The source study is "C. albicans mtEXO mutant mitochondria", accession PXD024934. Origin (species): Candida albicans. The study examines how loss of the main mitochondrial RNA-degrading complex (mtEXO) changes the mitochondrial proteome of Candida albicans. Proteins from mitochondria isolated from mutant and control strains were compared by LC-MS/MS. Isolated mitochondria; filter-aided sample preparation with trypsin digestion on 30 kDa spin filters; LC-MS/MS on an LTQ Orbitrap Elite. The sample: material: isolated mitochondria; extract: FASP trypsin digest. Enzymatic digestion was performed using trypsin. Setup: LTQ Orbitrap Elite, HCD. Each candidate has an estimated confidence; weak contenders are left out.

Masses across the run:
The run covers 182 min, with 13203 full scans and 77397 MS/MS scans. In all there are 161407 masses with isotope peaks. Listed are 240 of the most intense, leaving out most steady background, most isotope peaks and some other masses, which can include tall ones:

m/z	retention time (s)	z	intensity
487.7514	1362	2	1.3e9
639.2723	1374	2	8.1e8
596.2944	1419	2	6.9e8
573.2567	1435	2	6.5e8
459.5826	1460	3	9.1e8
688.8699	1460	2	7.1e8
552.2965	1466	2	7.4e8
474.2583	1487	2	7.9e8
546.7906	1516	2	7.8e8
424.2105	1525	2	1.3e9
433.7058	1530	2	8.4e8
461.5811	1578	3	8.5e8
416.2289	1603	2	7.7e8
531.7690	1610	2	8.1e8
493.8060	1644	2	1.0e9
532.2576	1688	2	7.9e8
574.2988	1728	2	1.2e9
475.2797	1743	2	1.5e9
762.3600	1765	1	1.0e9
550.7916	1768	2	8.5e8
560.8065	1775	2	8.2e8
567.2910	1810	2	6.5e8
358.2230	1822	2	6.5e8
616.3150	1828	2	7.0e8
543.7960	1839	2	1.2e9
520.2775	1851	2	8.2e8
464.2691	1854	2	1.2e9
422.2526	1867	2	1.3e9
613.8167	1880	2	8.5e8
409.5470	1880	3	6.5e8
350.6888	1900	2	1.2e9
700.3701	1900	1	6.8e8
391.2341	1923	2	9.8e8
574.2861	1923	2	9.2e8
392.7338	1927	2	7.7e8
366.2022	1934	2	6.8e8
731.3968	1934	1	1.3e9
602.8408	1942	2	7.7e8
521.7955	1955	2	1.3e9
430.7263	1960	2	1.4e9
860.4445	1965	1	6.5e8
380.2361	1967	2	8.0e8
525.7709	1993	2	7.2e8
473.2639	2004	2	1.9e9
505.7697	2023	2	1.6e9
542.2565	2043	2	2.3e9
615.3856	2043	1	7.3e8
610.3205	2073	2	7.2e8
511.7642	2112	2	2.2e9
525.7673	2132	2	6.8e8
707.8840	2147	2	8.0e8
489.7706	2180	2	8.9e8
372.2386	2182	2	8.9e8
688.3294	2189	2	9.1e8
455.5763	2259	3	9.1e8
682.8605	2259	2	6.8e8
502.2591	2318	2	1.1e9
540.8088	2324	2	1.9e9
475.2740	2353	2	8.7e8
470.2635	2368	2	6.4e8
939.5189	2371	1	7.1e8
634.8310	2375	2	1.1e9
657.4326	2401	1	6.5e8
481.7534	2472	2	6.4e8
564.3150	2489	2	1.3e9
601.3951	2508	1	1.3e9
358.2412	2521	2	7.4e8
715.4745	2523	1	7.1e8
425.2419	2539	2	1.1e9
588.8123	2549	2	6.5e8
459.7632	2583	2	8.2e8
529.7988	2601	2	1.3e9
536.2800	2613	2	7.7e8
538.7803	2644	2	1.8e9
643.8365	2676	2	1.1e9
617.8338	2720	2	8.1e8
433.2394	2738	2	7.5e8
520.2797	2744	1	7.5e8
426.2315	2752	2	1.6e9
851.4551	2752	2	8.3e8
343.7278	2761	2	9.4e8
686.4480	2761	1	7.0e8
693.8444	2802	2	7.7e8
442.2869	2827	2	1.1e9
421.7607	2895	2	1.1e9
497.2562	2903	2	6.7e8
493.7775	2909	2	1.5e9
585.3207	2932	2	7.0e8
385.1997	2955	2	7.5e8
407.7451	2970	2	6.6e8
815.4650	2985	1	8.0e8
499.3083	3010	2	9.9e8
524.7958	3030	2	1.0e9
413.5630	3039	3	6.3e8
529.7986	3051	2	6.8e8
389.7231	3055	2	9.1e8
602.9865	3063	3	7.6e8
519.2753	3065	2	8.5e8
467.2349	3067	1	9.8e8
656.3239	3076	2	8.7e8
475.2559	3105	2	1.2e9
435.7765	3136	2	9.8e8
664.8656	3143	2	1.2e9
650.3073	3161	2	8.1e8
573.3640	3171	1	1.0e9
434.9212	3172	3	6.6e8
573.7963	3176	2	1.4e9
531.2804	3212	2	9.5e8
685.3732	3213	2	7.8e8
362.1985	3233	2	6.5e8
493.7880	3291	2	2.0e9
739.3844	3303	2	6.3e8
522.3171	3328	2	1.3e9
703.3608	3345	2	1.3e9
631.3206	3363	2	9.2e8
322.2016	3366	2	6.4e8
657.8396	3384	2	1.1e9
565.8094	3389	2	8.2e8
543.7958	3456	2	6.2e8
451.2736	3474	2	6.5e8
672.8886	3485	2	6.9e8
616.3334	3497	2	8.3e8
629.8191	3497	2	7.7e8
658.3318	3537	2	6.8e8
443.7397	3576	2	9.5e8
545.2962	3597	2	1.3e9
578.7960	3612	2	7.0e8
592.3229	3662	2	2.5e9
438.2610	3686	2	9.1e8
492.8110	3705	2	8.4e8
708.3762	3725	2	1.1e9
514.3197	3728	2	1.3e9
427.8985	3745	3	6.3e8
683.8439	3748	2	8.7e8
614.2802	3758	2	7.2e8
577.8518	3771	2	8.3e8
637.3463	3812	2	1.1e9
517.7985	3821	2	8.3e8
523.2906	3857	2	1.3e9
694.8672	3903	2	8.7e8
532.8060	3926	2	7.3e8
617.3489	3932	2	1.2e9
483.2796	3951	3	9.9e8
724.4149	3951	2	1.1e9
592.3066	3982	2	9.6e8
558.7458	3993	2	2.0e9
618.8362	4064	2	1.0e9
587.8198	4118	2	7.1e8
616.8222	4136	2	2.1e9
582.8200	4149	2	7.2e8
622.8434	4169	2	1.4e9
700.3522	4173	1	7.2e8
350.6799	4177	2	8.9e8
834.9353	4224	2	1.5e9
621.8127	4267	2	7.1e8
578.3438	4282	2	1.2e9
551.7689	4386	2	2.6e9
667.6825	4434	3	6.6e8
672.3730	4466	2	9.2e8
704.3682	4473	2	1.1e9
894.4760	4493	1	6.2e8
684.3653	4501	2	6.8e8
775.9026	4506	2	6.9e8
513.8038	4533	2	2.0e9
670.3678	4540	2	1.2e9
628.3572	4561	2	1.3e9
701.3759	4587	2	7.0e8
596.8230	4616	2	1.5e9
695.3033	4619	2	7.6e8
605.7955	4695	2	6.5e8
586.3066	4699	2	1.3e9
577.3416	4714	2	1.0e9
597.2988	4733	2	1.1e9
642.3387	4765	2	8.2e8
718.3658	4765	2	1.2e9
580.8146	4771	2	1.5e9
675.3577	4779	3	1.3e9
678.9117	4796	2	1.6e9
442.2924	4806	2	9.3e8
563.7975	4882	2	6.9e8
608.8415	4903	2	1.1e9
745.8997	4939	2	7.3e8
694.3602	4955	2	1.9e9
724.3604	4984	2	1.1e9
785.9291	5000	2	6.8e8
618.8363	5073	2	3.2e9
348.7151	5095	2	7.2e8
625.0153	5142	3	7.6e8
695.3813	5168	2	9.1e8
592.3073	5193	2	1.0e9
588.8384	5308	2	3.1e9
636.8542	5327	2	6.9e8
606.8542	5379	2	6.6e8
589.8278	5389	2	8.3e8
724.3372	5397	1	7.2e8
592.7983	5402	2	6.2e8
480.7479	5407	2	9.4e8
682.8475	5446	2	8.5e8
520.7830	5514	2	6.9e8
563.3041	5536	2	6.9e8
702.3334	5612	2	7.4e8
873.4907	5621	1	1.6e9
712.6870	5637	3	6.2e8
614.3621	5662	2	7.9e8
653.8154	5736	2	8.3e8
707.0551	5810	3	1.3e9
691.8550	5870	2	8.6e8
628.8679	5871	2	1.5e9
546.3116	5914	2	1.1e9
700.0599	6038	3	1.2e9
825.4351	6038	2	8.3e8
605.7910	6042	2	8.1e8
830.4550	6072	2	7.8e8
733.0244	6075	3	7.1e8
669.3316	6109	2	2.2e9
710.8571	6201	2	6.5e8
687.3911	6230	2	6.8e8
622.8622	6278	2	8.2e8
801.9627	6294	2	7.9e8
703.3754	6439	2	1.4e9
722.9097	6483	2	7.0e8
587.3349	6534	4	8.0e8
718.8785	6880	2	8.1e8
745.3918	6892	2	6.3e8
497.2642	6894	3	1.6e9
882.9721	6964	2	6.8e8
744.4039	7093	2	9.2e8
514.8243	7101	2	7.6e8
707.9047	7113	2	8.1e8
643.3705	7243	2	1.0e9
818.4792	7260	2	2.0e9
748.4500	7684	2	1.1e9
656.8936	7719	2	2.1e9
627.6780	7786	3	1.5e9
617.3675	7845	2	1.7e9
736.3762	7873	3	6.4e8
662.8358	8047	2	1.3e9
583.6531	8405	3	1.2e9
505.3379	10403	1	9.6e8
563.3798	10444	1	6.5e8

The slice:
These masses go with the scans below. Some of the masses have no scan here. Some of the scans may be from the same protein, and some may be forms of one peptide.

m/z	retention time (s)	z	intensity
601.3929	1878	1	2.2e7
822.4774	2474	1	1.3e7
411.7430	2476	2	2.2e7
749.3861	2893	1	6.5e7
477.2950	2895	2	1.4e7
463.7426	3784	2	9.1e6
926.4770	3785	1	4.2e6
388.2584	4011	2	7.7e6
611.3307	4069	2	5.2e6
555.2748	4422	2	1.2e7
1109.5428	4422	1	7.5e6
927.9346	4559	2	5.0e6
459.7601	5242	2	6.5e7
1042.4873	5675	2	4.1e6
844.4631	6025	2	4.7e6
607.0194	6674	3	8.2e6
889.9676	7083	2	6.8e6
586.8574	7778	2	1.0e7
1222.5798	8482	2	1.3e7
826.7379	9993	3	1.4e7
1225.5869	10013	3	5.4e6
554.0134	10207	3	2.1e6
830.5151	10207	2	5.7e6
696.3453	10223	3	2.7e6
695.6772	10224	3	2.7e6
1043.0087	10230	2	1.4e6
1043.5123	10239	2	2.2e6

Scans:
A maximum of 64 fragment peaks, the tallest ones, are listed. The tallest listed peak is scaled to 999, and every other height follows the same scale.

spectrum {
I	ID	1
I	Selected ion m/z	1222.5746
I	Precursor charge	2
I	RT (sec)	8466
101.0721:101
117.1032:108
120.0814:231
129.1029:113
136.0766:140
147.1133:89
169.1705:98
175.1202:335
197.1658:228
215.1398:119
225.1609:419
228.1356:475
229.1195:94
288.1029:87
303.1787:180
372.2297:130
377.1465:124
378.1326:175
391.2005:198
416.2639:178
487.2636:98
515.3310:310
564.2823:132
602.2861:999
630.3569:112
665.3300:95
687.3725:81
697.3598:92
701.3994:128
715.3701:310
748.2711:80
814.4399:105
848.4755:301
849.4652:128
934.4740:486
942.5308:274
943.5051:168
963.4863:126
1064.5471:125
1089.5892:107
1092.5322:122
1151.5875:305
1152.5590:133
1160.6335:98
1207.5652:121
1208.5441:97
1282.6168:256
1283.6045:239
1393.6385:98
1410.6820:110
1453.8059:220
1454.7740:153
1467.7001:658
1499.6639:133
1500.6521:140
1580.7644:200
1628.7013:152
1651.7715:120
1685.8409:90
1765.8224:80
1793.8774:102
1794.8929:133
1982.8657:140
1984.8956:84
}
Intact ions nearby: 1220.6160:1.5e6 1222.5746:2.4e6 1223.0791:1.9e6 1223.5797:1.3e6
Fragment assignments: 175.1202 y1, 303.1787 y2, 416.2639 y3, 515.3310 y4, 630.3569 y5, 701.3994 y6, 848.4755 y7, 963.4863 y8, 1064.5471 y9, 1151.5875 y10, 1282.6168 y11, 1410.6820 y12, 1467.7001 y13, 1580.7644 y14, 228.1356 b2, 391.2005 b3, 1393.6385 y12-NH3, 101.0721 imm Q, 120.0814 imm F, 136.0766 imm Y
Best candidate: VQYAGC(cam)NALGQMSTDFADVIQR (prob. 0.99)
Protein: TOG domain-containing protein (CAALFM_C108110WA, A0A1D8PEA9)

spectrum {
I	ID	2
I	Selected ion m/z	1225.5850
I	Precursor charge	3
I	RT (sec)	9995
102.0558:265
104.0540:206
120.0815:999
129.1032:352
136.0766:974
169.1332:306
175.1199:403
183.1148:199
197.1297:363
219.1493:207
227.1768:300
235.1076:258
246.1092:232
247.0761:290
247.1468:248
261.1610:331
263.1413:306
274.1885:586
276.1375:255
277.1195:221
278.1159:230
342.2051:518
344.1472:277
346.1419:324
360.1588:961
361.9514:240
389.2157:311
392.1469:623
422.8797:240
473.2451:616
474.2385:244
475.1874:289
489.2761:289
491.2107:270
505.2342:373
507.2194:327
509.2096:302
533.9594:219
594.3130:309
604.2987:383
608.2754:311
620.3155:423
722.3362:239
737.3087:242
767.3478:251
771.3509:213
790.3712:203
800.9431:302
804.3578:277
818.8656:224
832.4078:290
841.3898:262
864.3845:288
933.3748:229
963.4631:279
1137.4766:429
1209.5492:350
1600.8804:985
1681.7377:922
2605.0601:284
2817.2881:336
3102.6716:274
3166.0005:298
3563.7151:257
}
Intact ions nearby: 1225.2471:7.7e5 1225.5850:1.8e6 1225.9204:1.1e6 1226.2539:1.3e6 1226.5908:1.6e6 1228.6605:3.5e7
Fragment assignments: 175.1199 y1, 274.1885 y2, 389.2157 y3, 804.3578 y7, 933.3748 y8, 1137.4766 y10, 1681.7377 y15, 841.3898 y15^2, 247.1468 b2, 474.2385 b5-H2O, 219.1493 a2, 246.1092 internal SAS, 276.1375 internal AGF, 342.2051 internal LID, 344.1472 internal DEV, 392.1469 internal FED, 102.0558 imm E, 120.0815 imm F, 136.0766 imm Y
Best candidate: VFSASPELIDNSYIDEVLPVYNAGFEDANDDVR at M+1 (prob. 0.85)
Protein: TOG domain-containing protein (CAALFM_C108110WA, A0A1D8PEA9)

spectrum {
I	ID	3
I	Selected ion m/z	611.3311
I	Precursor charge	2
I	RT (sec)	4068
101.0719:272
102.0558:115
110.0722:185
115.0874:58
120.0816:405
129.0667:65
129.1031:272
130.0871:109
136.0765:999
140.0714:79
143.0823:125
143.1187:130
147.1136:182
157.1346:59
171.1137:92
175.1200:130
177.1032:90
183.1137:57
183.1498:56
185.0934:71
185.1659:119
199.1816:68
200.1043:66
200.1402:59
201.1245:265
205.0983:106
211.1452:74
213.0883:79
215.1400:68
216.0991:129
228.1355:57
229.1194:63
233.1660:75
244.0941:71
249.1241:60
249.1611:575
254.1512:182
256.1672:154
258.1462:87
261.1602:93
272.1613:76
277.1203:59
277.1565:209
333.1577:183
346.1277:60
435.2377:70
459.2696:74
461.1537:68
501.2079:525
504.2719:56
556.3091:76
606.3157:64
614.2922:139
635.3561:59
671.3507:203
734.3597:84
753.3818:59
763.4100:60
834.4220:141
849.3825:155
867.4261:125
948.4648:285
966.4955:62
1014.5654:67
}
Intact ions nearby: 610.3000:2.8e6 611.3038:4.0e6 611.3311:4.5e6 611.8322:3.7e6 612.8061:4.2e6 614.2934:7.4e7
Fragment assignments: 147.1136 y1, 606.3157 y6, 753.3818 y7, 867.4261 y8, 966.4955 y9, 143.0823 b2, 256.1672 b3, 129.1031 y1-H2O, 130.0871 y1-NH3, 115.0874 a2, 102.0558 imm E, 120.0816 imm F
Best candidate: AALVNFSEAATK (prob. 0.95)
Protein: TOG domain-containing protein (CAALFM_C108110WA, A0A1D8PEA9)

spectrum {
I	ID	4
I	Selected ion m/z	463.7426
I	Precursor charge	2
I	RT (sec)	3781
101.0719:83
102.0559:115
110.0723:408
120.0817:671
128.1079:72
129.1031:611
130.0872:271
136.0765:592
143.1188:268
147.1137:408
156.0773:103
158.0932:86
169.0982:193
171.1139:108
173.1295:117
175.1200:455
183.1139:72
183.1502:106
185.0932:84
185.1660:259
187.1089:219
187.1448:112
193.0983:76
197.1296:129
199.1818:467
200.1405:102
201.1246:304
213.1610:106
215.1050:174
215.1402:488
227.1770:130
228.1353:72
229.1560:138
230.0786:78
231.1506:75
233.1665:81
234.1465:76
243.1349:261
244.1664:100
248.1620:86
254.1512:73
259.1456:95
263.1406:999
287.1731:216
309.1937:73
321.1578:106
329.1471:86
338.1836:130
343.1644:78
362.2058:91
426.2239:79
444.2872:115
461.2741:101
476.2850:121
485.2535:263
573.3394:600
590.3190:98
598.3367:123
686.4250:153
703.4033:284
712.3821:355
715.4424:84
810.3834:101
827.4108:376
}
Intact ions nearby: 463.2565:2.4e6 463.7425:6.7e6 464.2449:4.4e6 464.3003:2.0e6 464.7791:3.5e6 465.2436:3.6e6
Fragment assignments: 175.1200 y1, 338.1836 y2, 485.2535 y3, 598.3367 y4, 712.3821 y5, 827.4108 y6, 215.1050 b2, 329.1471 b3, 158.0932 y1-NH3, 321.1578 y2-NH3, 810.3834 y6-NH3, 187.1089 a2, 343.1644 internal DNL, 120.0817 imm F, 136.0765 imm Y
Best candidate: VDNLFYR (prob. 0.99)
Protein: Uncharacterized protein (CAALFM_C601880WA, Q5A4P8)

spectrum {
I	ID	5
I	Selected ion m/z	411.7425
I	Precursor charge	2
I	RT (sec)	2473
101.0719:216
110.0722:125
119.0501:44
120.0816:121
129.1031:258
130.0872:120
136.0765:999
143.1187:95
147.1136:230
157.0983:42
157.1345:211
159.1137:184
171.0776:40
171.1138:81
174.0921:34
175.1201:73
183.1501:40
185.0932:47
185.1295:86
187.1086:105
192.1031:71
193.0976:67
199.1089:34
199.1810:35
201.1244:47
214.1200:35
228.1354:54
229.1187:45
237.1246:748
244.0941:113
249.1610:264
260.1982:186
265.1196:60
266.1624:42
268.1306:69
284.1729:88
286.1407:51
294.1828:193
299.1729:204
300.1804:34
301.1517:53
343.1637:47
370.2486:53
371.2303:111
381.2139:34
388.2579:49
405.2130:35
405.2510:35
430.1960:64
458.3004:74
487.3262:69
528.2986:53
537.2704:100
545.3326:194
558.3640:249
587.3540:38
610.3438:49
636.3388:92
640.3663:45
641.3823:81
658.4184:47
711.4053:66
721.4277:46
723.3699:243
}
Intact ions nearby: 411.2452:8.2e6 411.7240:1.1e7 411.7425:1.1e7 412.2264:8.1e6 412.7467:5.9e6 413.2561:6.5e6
Fragment assignments: 147.1136 y1, 260.1982 y2, 388.2579 y3, 487.3262 y4, 558.3640 y5, 721.4277 y6, 265.1196 b2, 129.1031 y1-H2O, 130.0872 y1-NH3, 370.2486 y3-H2O, 371.2303 y3-NH3, 237.1246 a2, 299.1729 internal AVQ, 101.0719 imm Q, 136.0765 imm Y
Best candidate: TYAVQLK (prob. 0.99)
Protein: TOG domain-containing protein (CAALFM_C108110WA, A0A1D8PEA9)

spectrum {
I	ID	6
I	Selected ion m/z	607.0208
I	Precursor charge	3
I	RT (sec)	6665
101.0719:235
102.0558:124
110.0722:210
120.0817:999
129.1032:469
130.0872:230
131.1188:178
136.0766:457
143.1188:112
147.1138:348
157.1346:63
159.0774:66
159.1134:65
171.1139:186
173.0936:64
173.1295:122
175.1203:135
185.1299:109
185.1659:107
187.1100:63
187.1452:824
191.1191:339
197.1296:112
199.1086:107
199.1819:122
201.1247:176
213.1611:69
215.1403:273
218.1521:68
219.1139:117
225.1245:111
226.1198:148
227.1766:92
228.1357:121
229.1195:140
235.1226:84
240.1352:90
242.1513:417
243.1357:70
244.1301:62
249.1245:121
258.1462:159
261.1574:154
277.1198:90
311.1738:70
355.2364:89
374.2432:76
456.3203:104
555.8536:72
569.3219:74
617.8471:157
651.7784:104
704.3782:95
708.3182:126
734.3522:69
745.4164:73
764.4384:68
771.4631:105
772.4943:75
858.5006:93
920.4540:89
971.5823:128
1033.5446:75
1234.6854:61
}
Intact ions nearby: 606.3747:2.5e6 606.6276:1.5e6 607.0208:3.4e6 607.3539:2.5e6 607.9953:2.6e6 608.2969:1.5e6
Fragment assignments: 147.1138 y1, 569.3219 y10^2, 1234.6854 y11, 617.8471 y11^2, 215.1403 b2, 129.1032 y1-H2O, 130.0872 y1-NH3, 258.1462 y2-NH3, 197.1296 b2-H2O, 187.1452 a2, 242.1513 internal AVA, 355.2364 internal LLQ, 101.0719 imm Q, 102.0558 imm E, 110.0722 imm H
Best candidate: TLLGSIPHEEAVALLQK (prob. 0.90)
Protein: TOG domain-containing protein (CAALFM_C108110WA, A0A1D8PEA9)

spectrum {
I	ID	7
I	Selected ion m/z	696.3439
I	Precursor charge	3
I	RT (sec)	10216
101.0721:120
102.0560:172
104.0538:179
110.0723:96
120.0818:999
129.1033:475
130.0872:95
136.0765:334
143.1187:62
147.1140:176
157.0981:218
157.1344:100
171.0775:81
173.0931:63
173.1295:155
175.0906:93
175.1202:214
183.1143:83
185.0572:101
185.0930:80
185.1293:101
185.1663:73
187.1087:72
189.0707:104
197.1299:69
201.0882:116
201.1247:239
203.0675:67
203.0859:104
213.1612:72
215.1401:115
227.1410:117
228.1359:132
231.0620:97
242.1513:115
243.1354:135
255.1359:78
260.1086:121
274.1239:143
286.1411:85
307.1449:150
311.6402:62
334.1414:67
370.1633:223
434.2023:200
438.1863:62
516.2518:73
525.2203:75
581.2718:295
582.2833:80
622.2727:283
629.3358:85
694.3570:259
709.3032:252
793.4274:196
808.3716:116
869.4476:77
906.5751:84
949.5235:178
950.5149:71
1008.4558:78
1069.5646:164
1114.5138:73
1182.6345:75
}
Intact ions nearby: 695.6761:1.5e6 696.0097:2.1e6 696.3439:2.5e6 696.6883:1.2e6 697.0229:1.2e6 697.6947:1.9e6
Fragment assignments: 147.1140 y1, 307.1449 y2, 438.1863 y3, 525.2203 y4, 622.2727 y5, 311.6402 y5^2, 709.3032 y6, 808.3716 y7, 1008.4558 y9, 203.0859 b2, 274.1239 b3, 516.2518 b5, 629.3358 b6, 129.1033 y1-H2O, 130.0872 y1-NH3, 175.0906 a2, 102.0560 imm E, 104.0538 imm M, 120.0818 imm F
Best candidate: MAALELLSTFAEVSPSMC(cam)K at M+2 (prob. 0.99)
Protein: TOG domain-containing protein (CAALFM_C108110WA, A0A1D8PEA9)

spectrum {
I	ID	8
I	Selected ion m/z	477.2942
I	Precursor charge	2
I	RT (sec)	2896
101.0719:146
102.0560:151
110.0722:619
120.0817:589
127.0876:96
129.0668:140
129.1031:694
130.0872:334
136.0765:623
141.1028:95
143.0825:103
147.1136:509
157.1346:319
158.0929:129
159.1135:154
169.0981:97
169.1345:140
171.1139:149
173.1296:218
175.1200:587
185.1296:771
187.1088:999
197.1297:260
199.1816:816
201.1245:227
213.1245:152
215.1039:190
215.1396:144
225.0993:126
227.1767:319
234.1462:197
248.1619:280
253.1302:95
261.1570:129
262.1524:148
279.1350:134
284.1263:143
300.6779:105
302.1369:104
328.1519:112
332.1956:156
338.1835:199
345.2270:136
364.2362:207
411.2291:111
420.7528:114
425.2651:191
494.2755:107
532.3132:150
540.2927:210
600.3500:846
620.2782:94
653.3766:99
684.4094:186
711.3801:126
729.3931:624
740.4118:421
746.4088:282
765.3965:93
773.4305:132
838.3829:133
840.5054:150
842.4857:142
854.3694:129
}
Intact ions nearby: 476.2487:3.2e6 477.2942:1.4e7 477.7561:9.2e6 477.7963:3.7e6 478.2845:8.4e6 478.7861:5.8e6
Fragment assignments: 147.1136 y1, 840.5054 y7, 420.7528 y7^2, 185.1296 b2, 332.1956 b3, 129.1031 y1-H2O, 130.0872 y1-NH3, 157.1346 a2, 120.0817 imm F
Best candidate: IAFFKSLK (prob. 0.30)
Protein: Uncharacterized protein (CAALFM_C601880WA, Q5A4P8), if the peptide is right

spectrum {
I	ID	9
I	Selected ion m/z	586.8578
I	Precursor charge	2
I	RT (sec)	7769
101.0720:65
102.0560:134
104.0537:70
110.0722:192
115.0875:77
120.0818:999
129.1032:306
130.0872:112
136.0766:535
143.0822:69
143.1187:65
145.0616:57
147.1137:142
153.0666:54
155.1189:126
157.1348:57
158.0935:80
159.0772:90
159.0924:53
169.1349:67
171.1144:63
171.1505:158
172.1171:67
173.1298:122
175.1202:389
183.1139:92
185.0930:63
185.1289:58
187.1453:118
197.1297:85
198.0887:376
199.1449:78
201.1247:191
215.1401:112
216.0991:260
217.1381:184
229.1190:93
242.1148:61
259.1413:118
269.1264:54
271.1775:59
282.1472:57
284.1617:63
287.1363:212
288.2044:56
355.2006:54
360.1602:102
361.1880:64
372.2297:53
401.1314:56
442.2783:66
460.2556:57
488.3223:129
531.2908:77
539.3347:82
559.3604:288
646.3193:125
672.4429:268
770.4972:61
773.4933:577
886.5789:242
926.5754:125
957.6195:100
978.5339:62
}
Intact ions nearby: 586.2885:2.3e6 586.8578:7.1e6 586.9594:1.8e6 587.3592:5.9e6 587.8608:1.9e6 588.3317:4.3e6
Fragment assignments: 175.1202 y1, 288.2044 y2, 488.3223 y4, 559.3604 y5, 672.4429 y6, 773.4933 y7, 886.5789 y8, 957.6195 y9, 145.0616 b2, 216.0991 b3, 287.1363 b4, 158.0935 y1-NH3, 271.1775 y2-NH3, 198.0887 b3-H2O, 269.1264 b4-H2O, 259.1413 a4
Best candidate: GSAALTLASLLR (prob. 0.99)
Protein: TOG domain-containing protein (CAALFM_C108110WA, A0A1D8PEA9)
Probable co-eluting peptide: SAYVTTTEFLDAVADR/3 at m/z 586.96, with 159.0772 b2, 361.1880 y3, 460.2556 y4, 531.2908 y5, 646.3193 y6

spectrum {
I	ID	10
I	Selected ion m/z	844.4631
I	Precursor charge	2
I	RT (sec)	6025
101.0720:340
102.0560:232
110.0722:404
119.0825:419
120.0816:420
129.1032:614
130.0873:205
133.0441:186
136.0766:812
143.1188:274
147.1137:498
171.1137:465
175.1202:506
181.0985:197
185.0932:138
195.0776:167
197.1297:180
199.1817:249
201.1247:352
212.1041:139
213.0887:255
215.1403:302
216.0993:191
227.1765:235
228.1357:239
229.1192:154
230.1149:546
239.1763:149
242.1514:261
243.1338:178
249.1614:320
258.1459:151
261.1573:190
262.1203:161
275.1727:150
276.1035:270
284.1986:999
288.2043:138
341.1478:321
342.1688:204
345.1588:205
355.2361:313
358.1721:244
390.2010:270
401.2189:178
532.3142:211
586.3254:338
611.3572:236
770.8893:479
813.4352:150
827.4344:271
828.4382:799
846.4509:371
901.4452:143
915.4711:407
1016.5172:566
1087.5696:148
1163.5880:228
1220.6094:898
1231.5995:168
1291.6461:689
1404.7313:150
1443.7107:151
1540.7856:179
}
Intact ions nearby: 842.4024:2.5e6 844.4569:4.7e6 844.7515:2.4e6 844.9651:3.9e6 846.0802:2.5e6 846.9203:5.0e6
Fragment assignments: 175.1202 y1, 828.4382 y7, 915.4711 y8, 1016.5172 y9, 1163.5880 y10, 1220.6094 y11, 1291.6461 y12, 1404.7313 y13, 171.1137 b2, 284.1986 b3, 143.1188 a2, 242.1514 internal LAG, 355.2361 internal LLAG, 101.0720 imm Q, 120.0816 imm F
Best candidate: GILLAGFTSPQSNQVR (prob. 0.99)
Protein: TOG domain-containing protein (CAALFM_C108110WA, A0A1D8PEA9)

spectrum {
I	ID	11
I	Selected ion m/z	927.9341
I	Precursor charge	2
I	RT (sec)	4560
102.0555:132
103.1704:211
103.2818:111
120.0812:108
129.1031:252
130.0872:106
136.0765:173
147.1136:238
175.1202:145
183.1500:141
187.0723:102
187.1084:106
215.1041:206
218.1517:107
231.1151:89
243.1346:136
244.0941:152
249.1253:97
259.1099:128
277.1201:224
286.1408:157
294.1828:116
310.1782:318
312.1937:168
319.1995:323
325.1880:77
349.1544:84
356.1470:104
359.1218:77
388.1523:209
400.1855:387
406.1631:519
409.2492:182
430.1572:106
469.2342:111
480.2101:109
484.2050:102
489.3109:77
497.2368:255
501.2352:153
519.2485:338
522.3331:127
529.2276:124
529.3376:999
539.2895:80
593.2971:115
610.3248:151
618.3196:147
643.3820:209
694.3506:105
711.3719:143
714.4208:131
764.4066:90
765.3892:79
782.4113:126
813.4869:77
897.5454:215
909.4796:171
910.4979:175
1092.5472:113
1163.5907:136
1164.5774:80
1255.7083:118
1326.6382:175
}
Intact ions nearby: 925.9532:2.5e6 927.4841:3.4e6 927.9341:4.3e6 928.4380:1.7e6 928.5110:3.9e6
Fragment assignments: 147.1136 y1, 218.1517 y2, 489.3109 y5, 1092.5472 y10, 1163.5907 y11, 1326.6382 y12, 187.0723 b2, 430.1572 b4, 529.2276 b5, 129.1031 y1-H2O, 130.0872 y1-NH3, 501.2352 a5, 102.0555 imm E, 136.0765 imm Y
Best candidate: ADENVYATENC(cam)VSAIAK (prob. 0.90)
Protein: TOG domain-containing protein (CAALFM_C108110WA, A0A1D8PEA9)

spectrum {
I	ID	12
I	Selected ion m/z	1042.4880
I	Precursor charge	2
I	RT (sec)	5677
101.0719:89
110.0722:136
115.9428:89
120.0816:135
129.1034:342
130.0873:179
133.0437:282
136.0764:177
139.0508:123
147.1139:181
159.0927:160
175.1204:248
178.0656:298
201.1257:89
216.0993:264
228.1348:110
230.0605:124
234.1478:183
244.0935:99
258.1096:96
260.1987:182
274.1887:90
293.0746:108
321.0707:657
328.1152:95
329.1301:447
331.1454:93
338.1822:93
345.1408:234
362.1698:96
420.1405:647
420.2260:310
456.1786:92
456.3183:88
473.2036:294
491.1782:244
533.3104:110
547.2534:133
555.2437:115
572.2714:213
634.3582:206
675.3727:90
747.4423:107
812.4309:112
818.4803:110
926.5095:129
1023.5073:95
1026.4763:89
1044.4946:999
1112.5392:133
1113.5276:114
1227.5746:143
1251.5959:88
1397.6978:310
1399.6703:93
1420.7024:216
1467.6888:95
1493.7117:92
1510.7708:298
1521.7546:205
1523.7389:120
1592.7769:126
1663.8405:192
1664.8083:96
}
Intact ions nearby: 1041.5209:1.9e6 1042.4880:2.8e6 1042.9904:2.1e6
Fragment assignments: 147.1139 y1, 234.1478 y2, 420.2260 y3, 533.3104 y4, 634.3582 y5, 747.4423 y6, 818.4803 y7, 1420.7024 y13, 1521.7546 y14, 1592.7769 y15, 1663.8405 y16, 321.0707 b2, 420.1405 b3, 491.1782 b4, 129.1034 y1-H2O, 130.0873 y1-NH3, 133.0437 a1, 293.0746 a2, 331.1454 internal C(cam)VA, 159.0927 imm W
Best candidate: C(cam)C(cam)VAATGNNSTEALTLWSK at M+1 (prob. 0.99)
Protein: TOG domain-containing protein (CAALFM_C108110WA, A0A1D8PEA9)

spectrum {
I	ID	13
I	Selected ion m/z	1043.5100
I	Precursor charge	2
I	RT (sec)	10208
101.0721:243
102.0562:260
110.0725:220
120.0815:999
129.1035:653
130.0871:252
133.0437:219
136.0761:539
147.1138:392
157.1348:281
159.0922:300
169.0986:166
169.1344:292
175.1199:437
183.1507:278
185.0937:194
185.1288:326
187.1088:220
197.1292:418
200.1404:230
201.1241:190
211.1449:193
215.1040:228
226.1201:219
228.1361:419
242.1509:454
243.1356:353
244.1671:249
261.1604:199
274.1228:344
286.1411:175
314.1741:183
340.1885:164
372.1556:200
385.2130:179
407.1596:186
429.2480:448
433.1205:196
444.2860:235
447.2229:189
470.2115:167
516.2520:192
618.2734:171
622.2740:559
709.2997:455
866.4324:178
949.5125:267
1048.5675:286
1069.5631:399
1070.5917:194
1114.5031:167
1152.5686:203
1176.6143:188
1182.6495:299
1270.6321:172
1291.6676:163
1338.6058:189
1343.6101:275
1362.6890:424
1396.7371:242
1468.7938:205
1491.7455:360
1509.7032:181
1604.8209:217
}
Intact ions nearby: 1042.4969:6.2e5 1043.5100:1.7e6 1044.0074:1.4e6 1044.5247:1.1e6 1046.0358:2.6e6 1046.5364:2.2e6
Fragment assignments: 147.1138 y1, 622.2740 y5, 709.2997 y6, 1343.6101 y12, 274.1228 b3, 516.2520 b5, 129.1035 y1-H2O, 130.0871 y1-NH3, 102.0562 imm E, 120.0815 imm F, 133.0437 imm C(cam)
Best candidate: MAALELLSTFAEVSPSMC(cam)K at M+1 (prob. 0.75)
Protein: TOG domain-containing protein (CAALFM_C108110WA, A0A1D8PEA9), if the peptide is right

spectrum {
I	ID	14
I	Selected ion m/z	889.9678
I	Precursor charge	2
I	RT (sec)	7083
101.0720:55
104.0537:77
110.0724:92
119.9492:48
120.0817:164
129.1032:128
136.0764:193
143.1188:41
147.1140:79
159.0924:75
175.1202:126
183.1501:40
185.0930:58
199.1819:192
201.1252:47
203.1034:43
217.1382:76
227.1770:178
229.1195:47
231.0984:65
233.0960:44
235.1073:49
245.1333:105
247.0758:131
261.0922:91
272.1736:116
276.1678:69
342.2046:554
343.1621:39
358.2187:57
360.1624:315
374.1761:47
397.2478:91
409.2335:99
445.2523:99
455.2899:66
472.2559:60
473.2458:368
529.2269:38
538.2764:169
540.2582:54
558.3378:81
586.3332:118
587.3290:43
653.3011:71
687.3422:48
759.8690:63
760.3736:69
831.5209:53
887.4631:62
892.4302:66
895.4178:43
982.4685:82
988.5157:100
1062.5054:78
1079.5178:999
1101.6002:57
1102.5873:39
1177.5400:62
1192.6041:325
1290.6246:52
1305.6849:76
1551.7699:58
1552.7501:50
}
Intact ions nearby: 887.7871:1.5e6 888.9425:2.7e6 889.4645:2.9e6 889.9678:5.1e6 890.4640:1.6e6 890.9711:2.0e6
Fragment assignments: 175.1202 y1, 272.1736 y2, 409.2335 y3, 538.2764 y4, 653.3011 y5, 982.4685 y8, 1079.5178 y9, 540.2582 y9^2, 1192.6041 y10, 1305.6849 y11, 1551.7699 y13, 227.1770 b2, 342.2046 b3, 473.2458 b4, 586.3332 b5, 199.1819 a2, 445.2523 a4, 558.3378 a5, 185.0930 internal PS, 201.1252 internal SL, 217.1382 internal MI-CO, 229.1195 internal LD, 245.1333 internal MI, 247.0758 internal DM, 358.2187 internal MIL, 360.1624 internal LDM, 104.0537 imm M, 110.0724 imm H
Best candidate: ILDMILPSLEDEHPR at M+1 (prob. 0.99)
Protein: TOG domain-containing protein (CAALFM_C108110WA, A0A1D8PEA9)

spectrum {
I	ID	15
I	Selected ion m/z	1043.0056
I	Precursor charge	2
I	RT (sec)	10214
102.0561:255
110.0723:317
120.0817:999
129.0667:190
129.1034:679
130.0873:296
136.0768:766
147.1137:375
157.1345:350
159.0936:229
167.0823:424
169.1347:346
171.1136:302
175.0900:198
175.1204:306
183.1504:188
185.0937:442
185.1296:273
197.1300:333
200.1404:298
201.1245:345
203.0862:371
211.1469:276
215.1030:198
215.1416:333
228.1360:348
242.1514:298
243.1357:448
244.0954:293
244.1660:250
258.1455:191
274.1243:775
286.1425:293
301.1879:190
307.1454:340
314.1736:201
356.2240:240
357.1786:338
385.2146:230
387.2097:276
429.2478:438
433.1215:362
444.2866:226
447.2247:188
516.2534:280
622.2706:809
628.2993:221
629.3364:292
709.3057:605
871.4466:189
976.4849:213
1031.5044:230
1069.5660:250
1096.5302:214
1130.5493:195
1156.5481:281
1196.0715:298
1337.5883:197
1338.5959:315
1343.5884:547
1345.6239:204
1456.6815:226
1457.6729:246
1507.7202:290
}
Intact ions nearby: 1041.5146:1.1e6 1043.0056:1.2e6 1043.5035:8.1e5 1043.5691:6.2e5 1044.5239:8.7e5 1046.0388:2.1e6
Fragment assignments: 147.1137 y1, 307.1454 y2, 622.2706 y5, 709.3057 y6, 1456.6815 y13, 203.0862 b2, 274.1243 b3, 387.2097 b4, 516.2534 b5, 629.3364 b6, 129.1034 y1-H2O, 130.0873 y1-NH3, 175.0900 a2, 314.1736 internal ALE, 447.2247 internal FAEV, 102.0561 imm E, 120.0817 imm F, 1457.6729 y13 iso1
Best candidate: MAALELLSTFAEVSPSMC(cam)K (prob. 0.90)
Protein: TOG domain-containing protein (CAALFM_C108110WA, A0A1D8PEA9)

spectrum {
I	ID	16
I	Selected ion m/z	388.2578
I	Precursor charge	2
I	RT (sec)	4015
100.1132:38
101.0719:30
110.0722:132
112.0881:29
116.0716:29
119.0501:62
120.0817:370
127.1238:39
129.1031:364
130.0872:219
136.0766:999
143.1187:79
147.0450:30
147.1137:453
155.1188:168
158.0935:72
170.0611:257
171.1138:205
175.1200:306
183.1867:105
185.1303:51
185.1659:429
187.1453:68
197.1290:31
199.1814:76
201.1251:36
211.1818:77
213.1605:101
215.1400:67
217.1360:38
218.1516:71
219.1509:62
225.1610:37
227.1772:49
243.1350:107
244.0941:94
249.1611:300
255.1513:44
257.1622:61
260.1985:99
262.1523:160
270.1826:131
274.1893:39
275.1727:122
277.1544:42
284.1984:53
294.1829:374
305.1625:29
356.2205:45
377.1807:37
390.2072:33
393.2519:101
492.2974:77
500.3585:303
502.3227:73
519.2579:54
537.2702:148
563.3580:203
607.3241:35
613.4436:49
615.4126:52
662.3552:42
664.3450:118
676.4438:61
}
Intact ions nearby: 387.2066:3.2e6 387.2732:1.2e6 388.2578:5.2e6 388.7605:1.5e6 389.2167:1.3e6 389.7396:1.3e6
Fragment assignments: 147.1137 y1, 294.1829 y2, 393.2519 y3, 563.3580 y5, 676.4438 y6, 213.1605 b2, 284.1984 b3, 129.1031 y1-H2O, 130.0872 y1-NH3, 277.1544 y2-NH3, 185.1659 a2, 270.1826 internal AVV, 120.0817 imm F
Best candidate: VIAVVFK (prob. 0.99)
Protein: TOG domain-containing protein (CAALFM_C108110WA, A0A1D8PEA9)

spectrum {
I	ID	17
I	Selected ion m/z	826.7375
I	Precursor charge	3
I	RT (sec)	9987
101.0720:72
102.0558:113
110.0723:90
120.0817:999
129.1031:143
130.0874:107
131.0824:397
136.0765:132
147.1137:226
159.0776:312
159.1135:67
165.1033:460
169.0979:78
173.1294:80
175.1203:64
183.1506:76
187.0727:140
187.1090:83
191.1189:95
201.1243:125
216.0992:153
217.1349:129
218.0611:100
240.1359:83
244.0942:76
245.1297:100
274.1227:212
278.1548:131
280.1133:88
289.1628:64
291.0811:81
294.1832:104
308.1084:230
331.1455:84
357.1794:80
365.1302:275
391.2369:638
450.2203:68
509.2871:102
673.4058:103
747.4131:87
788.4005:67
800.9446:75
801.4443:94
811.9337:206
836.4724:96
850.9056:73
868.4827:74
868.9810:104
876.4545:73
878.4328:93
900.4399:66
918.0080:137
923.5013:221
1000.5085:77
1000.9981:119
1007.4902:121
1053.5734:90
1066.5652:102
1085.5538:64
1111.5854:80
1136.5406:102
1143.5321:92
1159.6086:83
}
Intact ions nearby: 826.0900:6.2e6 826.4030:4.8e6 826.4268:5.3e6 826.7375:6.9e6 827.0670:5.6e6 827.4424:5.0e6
Fragment assignments: 147.1137 y1, 294.1832 y2, 391.2369 y3, 1143.5321 y10, 850.9056 y15^2, 900.4399 y16^2, 1000.5085 y18^2, 1085.5538 y20^2, 308.1084 b2, 365.1302 b3, 129.1031 y1-H2O, 130.0874 y1-NH3, 280.1133 a2, 331.1455 internal C(cam)GL, 102.0558 imm E, 110.0723 imm H, 120.0817 imm F
Best candidate: FC(cam)GLSIVSDILEHC(cam)GPDSVPFK at M+1 (prob. 0.90)
Protein: TOG domain-containing protein (CAALFM_C108110WA, A0A1D8PEA9)

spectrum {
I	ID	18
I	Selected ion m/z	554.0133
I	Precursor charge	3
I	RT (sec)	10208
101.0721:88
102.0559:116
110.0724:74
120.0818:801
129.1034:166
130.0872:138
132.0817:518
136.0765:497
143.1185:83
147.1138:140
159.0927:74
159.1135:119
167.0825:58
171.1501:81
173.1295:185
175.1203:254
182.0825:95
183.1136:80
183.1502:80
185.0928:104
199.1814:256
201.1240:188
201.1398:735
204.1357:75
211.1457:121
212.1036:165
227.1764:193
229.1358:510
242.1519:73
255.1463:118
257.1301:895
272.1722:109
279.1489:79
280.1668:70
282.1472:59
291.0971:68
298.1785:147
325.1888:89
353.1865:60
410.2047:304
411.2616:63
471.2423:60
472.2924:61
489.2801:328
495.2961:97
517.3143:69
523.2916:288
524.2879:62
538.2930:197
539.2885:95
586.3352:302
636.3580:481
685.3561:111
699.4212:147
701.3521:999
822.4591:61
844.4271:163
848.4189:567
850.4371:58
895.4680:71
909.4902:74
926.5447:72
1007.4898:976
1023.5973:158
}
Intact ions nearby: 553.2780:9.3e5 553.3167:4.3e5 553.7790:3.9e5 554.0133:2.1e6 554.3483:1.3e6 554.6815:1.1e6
Fragment assignments: 175.1203 y1, 272.1722 y2, 472.2924 y4, 586.3352 y5, 699.4212 y6, 926.5447 y8, 1023.5973 y9, 227.1764 b2, 411.2616 b4, 255.1463 y2-NH3, 199.1814 a2
Best candidate: LLSPLLPNLLNSLPR (prob. 0.90)
Protein: TOG domain-containing protein (CAALFM_C108110WA, A0A1D8PEA9)

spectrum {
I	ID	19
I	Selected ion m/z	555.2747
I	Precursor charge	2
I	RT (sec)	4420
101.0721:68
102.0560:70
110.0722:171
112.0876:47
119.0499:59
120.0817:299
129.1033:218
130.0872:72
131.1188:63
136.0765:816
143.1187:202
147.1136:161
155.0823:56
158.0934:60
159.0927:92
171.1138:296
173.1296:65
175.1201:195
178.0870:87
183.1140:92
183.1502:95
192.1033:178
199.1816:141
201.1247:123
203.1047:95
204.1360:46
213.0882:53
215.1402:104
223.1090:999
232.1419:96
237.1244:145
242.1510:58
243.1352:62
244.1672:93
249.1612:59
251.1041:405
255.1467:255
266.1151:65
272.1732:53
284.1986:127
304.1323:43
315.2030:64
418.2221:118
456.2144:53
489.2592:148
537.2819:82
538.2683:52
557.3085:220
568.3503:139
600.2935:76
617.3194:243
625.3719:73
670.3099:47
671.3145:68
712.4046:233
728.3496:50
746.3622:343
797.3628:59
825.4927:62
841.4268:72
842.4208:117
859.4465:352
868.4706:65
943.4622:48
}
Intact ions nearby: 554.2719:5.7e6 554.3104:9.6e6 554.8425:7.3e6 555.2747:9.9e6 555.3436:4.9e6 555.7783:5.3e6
Fragment assignments: 175.1201 y1, 232.1419 y2, 418.2221 y3, 489.2592 y4, 617.3194 y5, 746.3622 y6, 859.4465 y7, 251.1041 b2, 158.0934 y1-NH3, 600.2935 y5-NH3, 728.3496 y6-H2O, 842.4208 y7-NH3, 223.1090 a2, 215.1402 internal LE-CO, 243.1352 internal LE, 101.0721 imm Q, 102.0560 imm E, 112.0876 imm R-NH3, 136.0765 imm Y, 159.0927 imm W
Best candidate: SYLEQAWGR (prob. 0.99)
Protein: TOG domain-containing protein (CAALFM_C108110WA, A0A1D8PEA9)

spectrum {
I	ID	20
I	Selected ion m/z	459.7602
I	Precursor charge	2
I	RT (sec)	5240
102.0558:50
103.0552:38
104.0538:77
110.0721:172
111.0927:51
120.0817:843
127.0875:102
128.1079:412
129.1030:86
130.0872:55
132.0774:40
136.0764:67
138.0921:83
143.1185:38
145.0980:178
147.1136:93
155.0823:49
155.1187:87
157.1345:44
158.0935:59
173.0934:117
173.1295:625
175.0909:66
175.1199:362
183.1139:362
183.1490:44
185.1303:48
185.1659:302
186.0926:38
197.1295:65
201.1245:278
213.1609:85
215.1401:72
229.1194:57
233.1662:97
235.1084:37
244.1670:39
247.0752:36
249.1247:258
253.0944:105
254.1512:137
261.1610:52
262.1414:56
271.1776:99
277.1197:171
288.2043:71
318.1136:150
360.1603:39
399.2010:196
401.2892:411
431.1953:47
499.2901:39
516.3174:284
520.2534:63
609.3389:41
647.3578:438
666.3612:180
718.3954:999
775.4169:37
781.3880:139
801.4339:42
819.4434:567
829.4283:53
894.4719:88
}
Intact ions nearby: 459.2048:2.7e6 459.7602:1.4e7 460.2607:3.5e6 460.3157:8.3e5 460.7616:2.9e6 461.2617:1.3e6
Fragment assignments: 175.1199 y1, 288.2043 y2, 401.2892 y3, 516.3174 y4, 647.3578 y5, 718.3954 y6, 819.4434 y7, 201.1245 b2, 158.0935 y1-NH3, 271.1776 y2-NH3, 499.2901 y4-NH3, 801.4339 y7-H2O, 183.1139 b2-H2O, 254.1512 b3-H2O, 173.1295 a2, 244.1670 a3, 145.0980 internal TA-CO, 155.0823 internal TA-H2O, 173.0934 internal TA, 229.1194 internal DL, 247.0752 internal MD, 318.1136 internal AMD, 360.1603 internal MDL, 431.1953 internal AMDL, 104.0538 imm M
Best candidate: VTAMDLLR (prob. 0.99)
Protein: TOG domain-containing protein (CAALFM_C108110WA, A0A1D8PEA9)

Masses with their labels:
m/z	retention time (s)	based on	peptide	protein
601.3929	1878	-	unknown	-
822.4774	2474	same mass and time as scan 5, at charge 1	TYAVQLK	TOG domain-containing protein (A0A1D8PEA9)
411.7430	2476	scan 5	TYAVQLK	TOG domain-containing protein (A0A1D8PEA9)
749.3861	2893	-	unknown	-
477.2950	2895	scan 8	IAFFKSLK (only a guess)	Uncharacterized protein (Q5A4P8), if the peptide is right
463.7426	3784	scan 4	VDNLFYR	Uncharacterized protein (Q5A4P8)
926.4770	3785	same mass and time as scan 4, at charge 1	VDNLFYR	Uncharacterized protein (Q5A4P8)
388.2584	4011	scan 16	VIAVVFK	TOG domain-containing protein (A0A1D8PEA9)
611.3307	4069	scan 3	AALVNFSEAATK	TOG domain-containing protein (A0A1D8PEA9)
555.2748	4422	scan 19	SYLEQAWGR	TOG domain-containing protein (A0A1D8PEA9)
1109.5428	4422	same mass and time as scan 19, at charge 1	SYLEQAWGR	TOG domain-containing protein (A0A1D8PEA9)
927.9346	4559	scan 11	ADENVYATENC(cam)VSAIAK	TOG domain-containing protein (A0A1D8PEA9)
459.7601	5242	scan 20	VTAMDLLR	TOG domain-containing protein (A0A1D8PEA9)
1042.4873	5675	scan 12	C(cam)C(cam)VAATGNNSTEALTLWSK at M+1	TOG domain-containing protein (A0A1D8PEA9)
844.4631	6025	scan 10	GILLAGFTSPQSNQVR	TOG domain-containing protein (A0A1D8PEA9)
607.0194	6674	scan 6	TLLGSIPHEEAVALLQK	TOG domain-containing protein (A0A1D8PEA9)
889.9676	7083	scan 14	ILDMILPSLEDEHPR at M+1	TOG domain-containing protein (A0A1D8PEA9)
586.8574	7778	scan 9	GSAALTLASLLR	TOG domain-containing protein (A0A1D8PEA9)
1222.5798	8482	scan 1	VQYAGC(cam)NALGQMSTDFADVIQR	TOG domain-containing protein (A0A1D8PEA9)
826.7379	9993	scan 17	FC(cam)GLSIVSDILEHC(cam)GPDSVPFK at M+1	TOG domain-containing protein (A0A1D8PEA9)
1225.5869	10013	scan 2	VFSASPELIDNSYIDEVLPVYNAGFEDANDDVR at M+1	TOG domain-containing protein (A0A1D8PEA9)
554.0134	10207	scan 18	LLSPLLPNLLNSLPR	TOG domain-containing protein (A0A1D8PEA9)
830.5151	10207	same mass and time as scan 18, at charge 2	LLSPLLPNLLNSLPR	TOG domain-containing protein (A0A1D8PEA9)
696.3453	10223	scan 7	MAALELLSTFAEVSPSMC(cam)K at M+2	TOG domain-containing protein (A0A1D8PEA9)
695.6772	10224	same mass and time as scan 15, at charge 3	MAALELLSTFAEVSPSMC(cam)K	TOG domain-containing protein (A0A1D8PEA9)
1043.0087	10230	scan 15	MAALELLSTFAEVSPSMC(cam)K	TOG domain-containing protein (A0A1D8PEA9)
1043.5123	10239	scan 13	MAALELLSTFAEVSPSMC(cam)K at M+1 (uncertain)	TOG domain-containing protein (A0A1D8PEA9), if the peptide is right

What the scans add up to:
- Scans 1, 2, 3, 5, 6, 7, 9, 10, 11, 12, 14, 15, 16, 17, 18, 19 and 20: 16 peptides of TOG domain-containing protein (CAALFM_C108110WA, A0A1D8PEA9). These scans cover residues 103-118, 164-196, 217-231, 285-303, 412-448, 476-487, 604-612, 680-694, 723-753, 846-852, 882-903, 962-978 and 1062-1078 of its 1091 residues. Scan 13 may belong here too.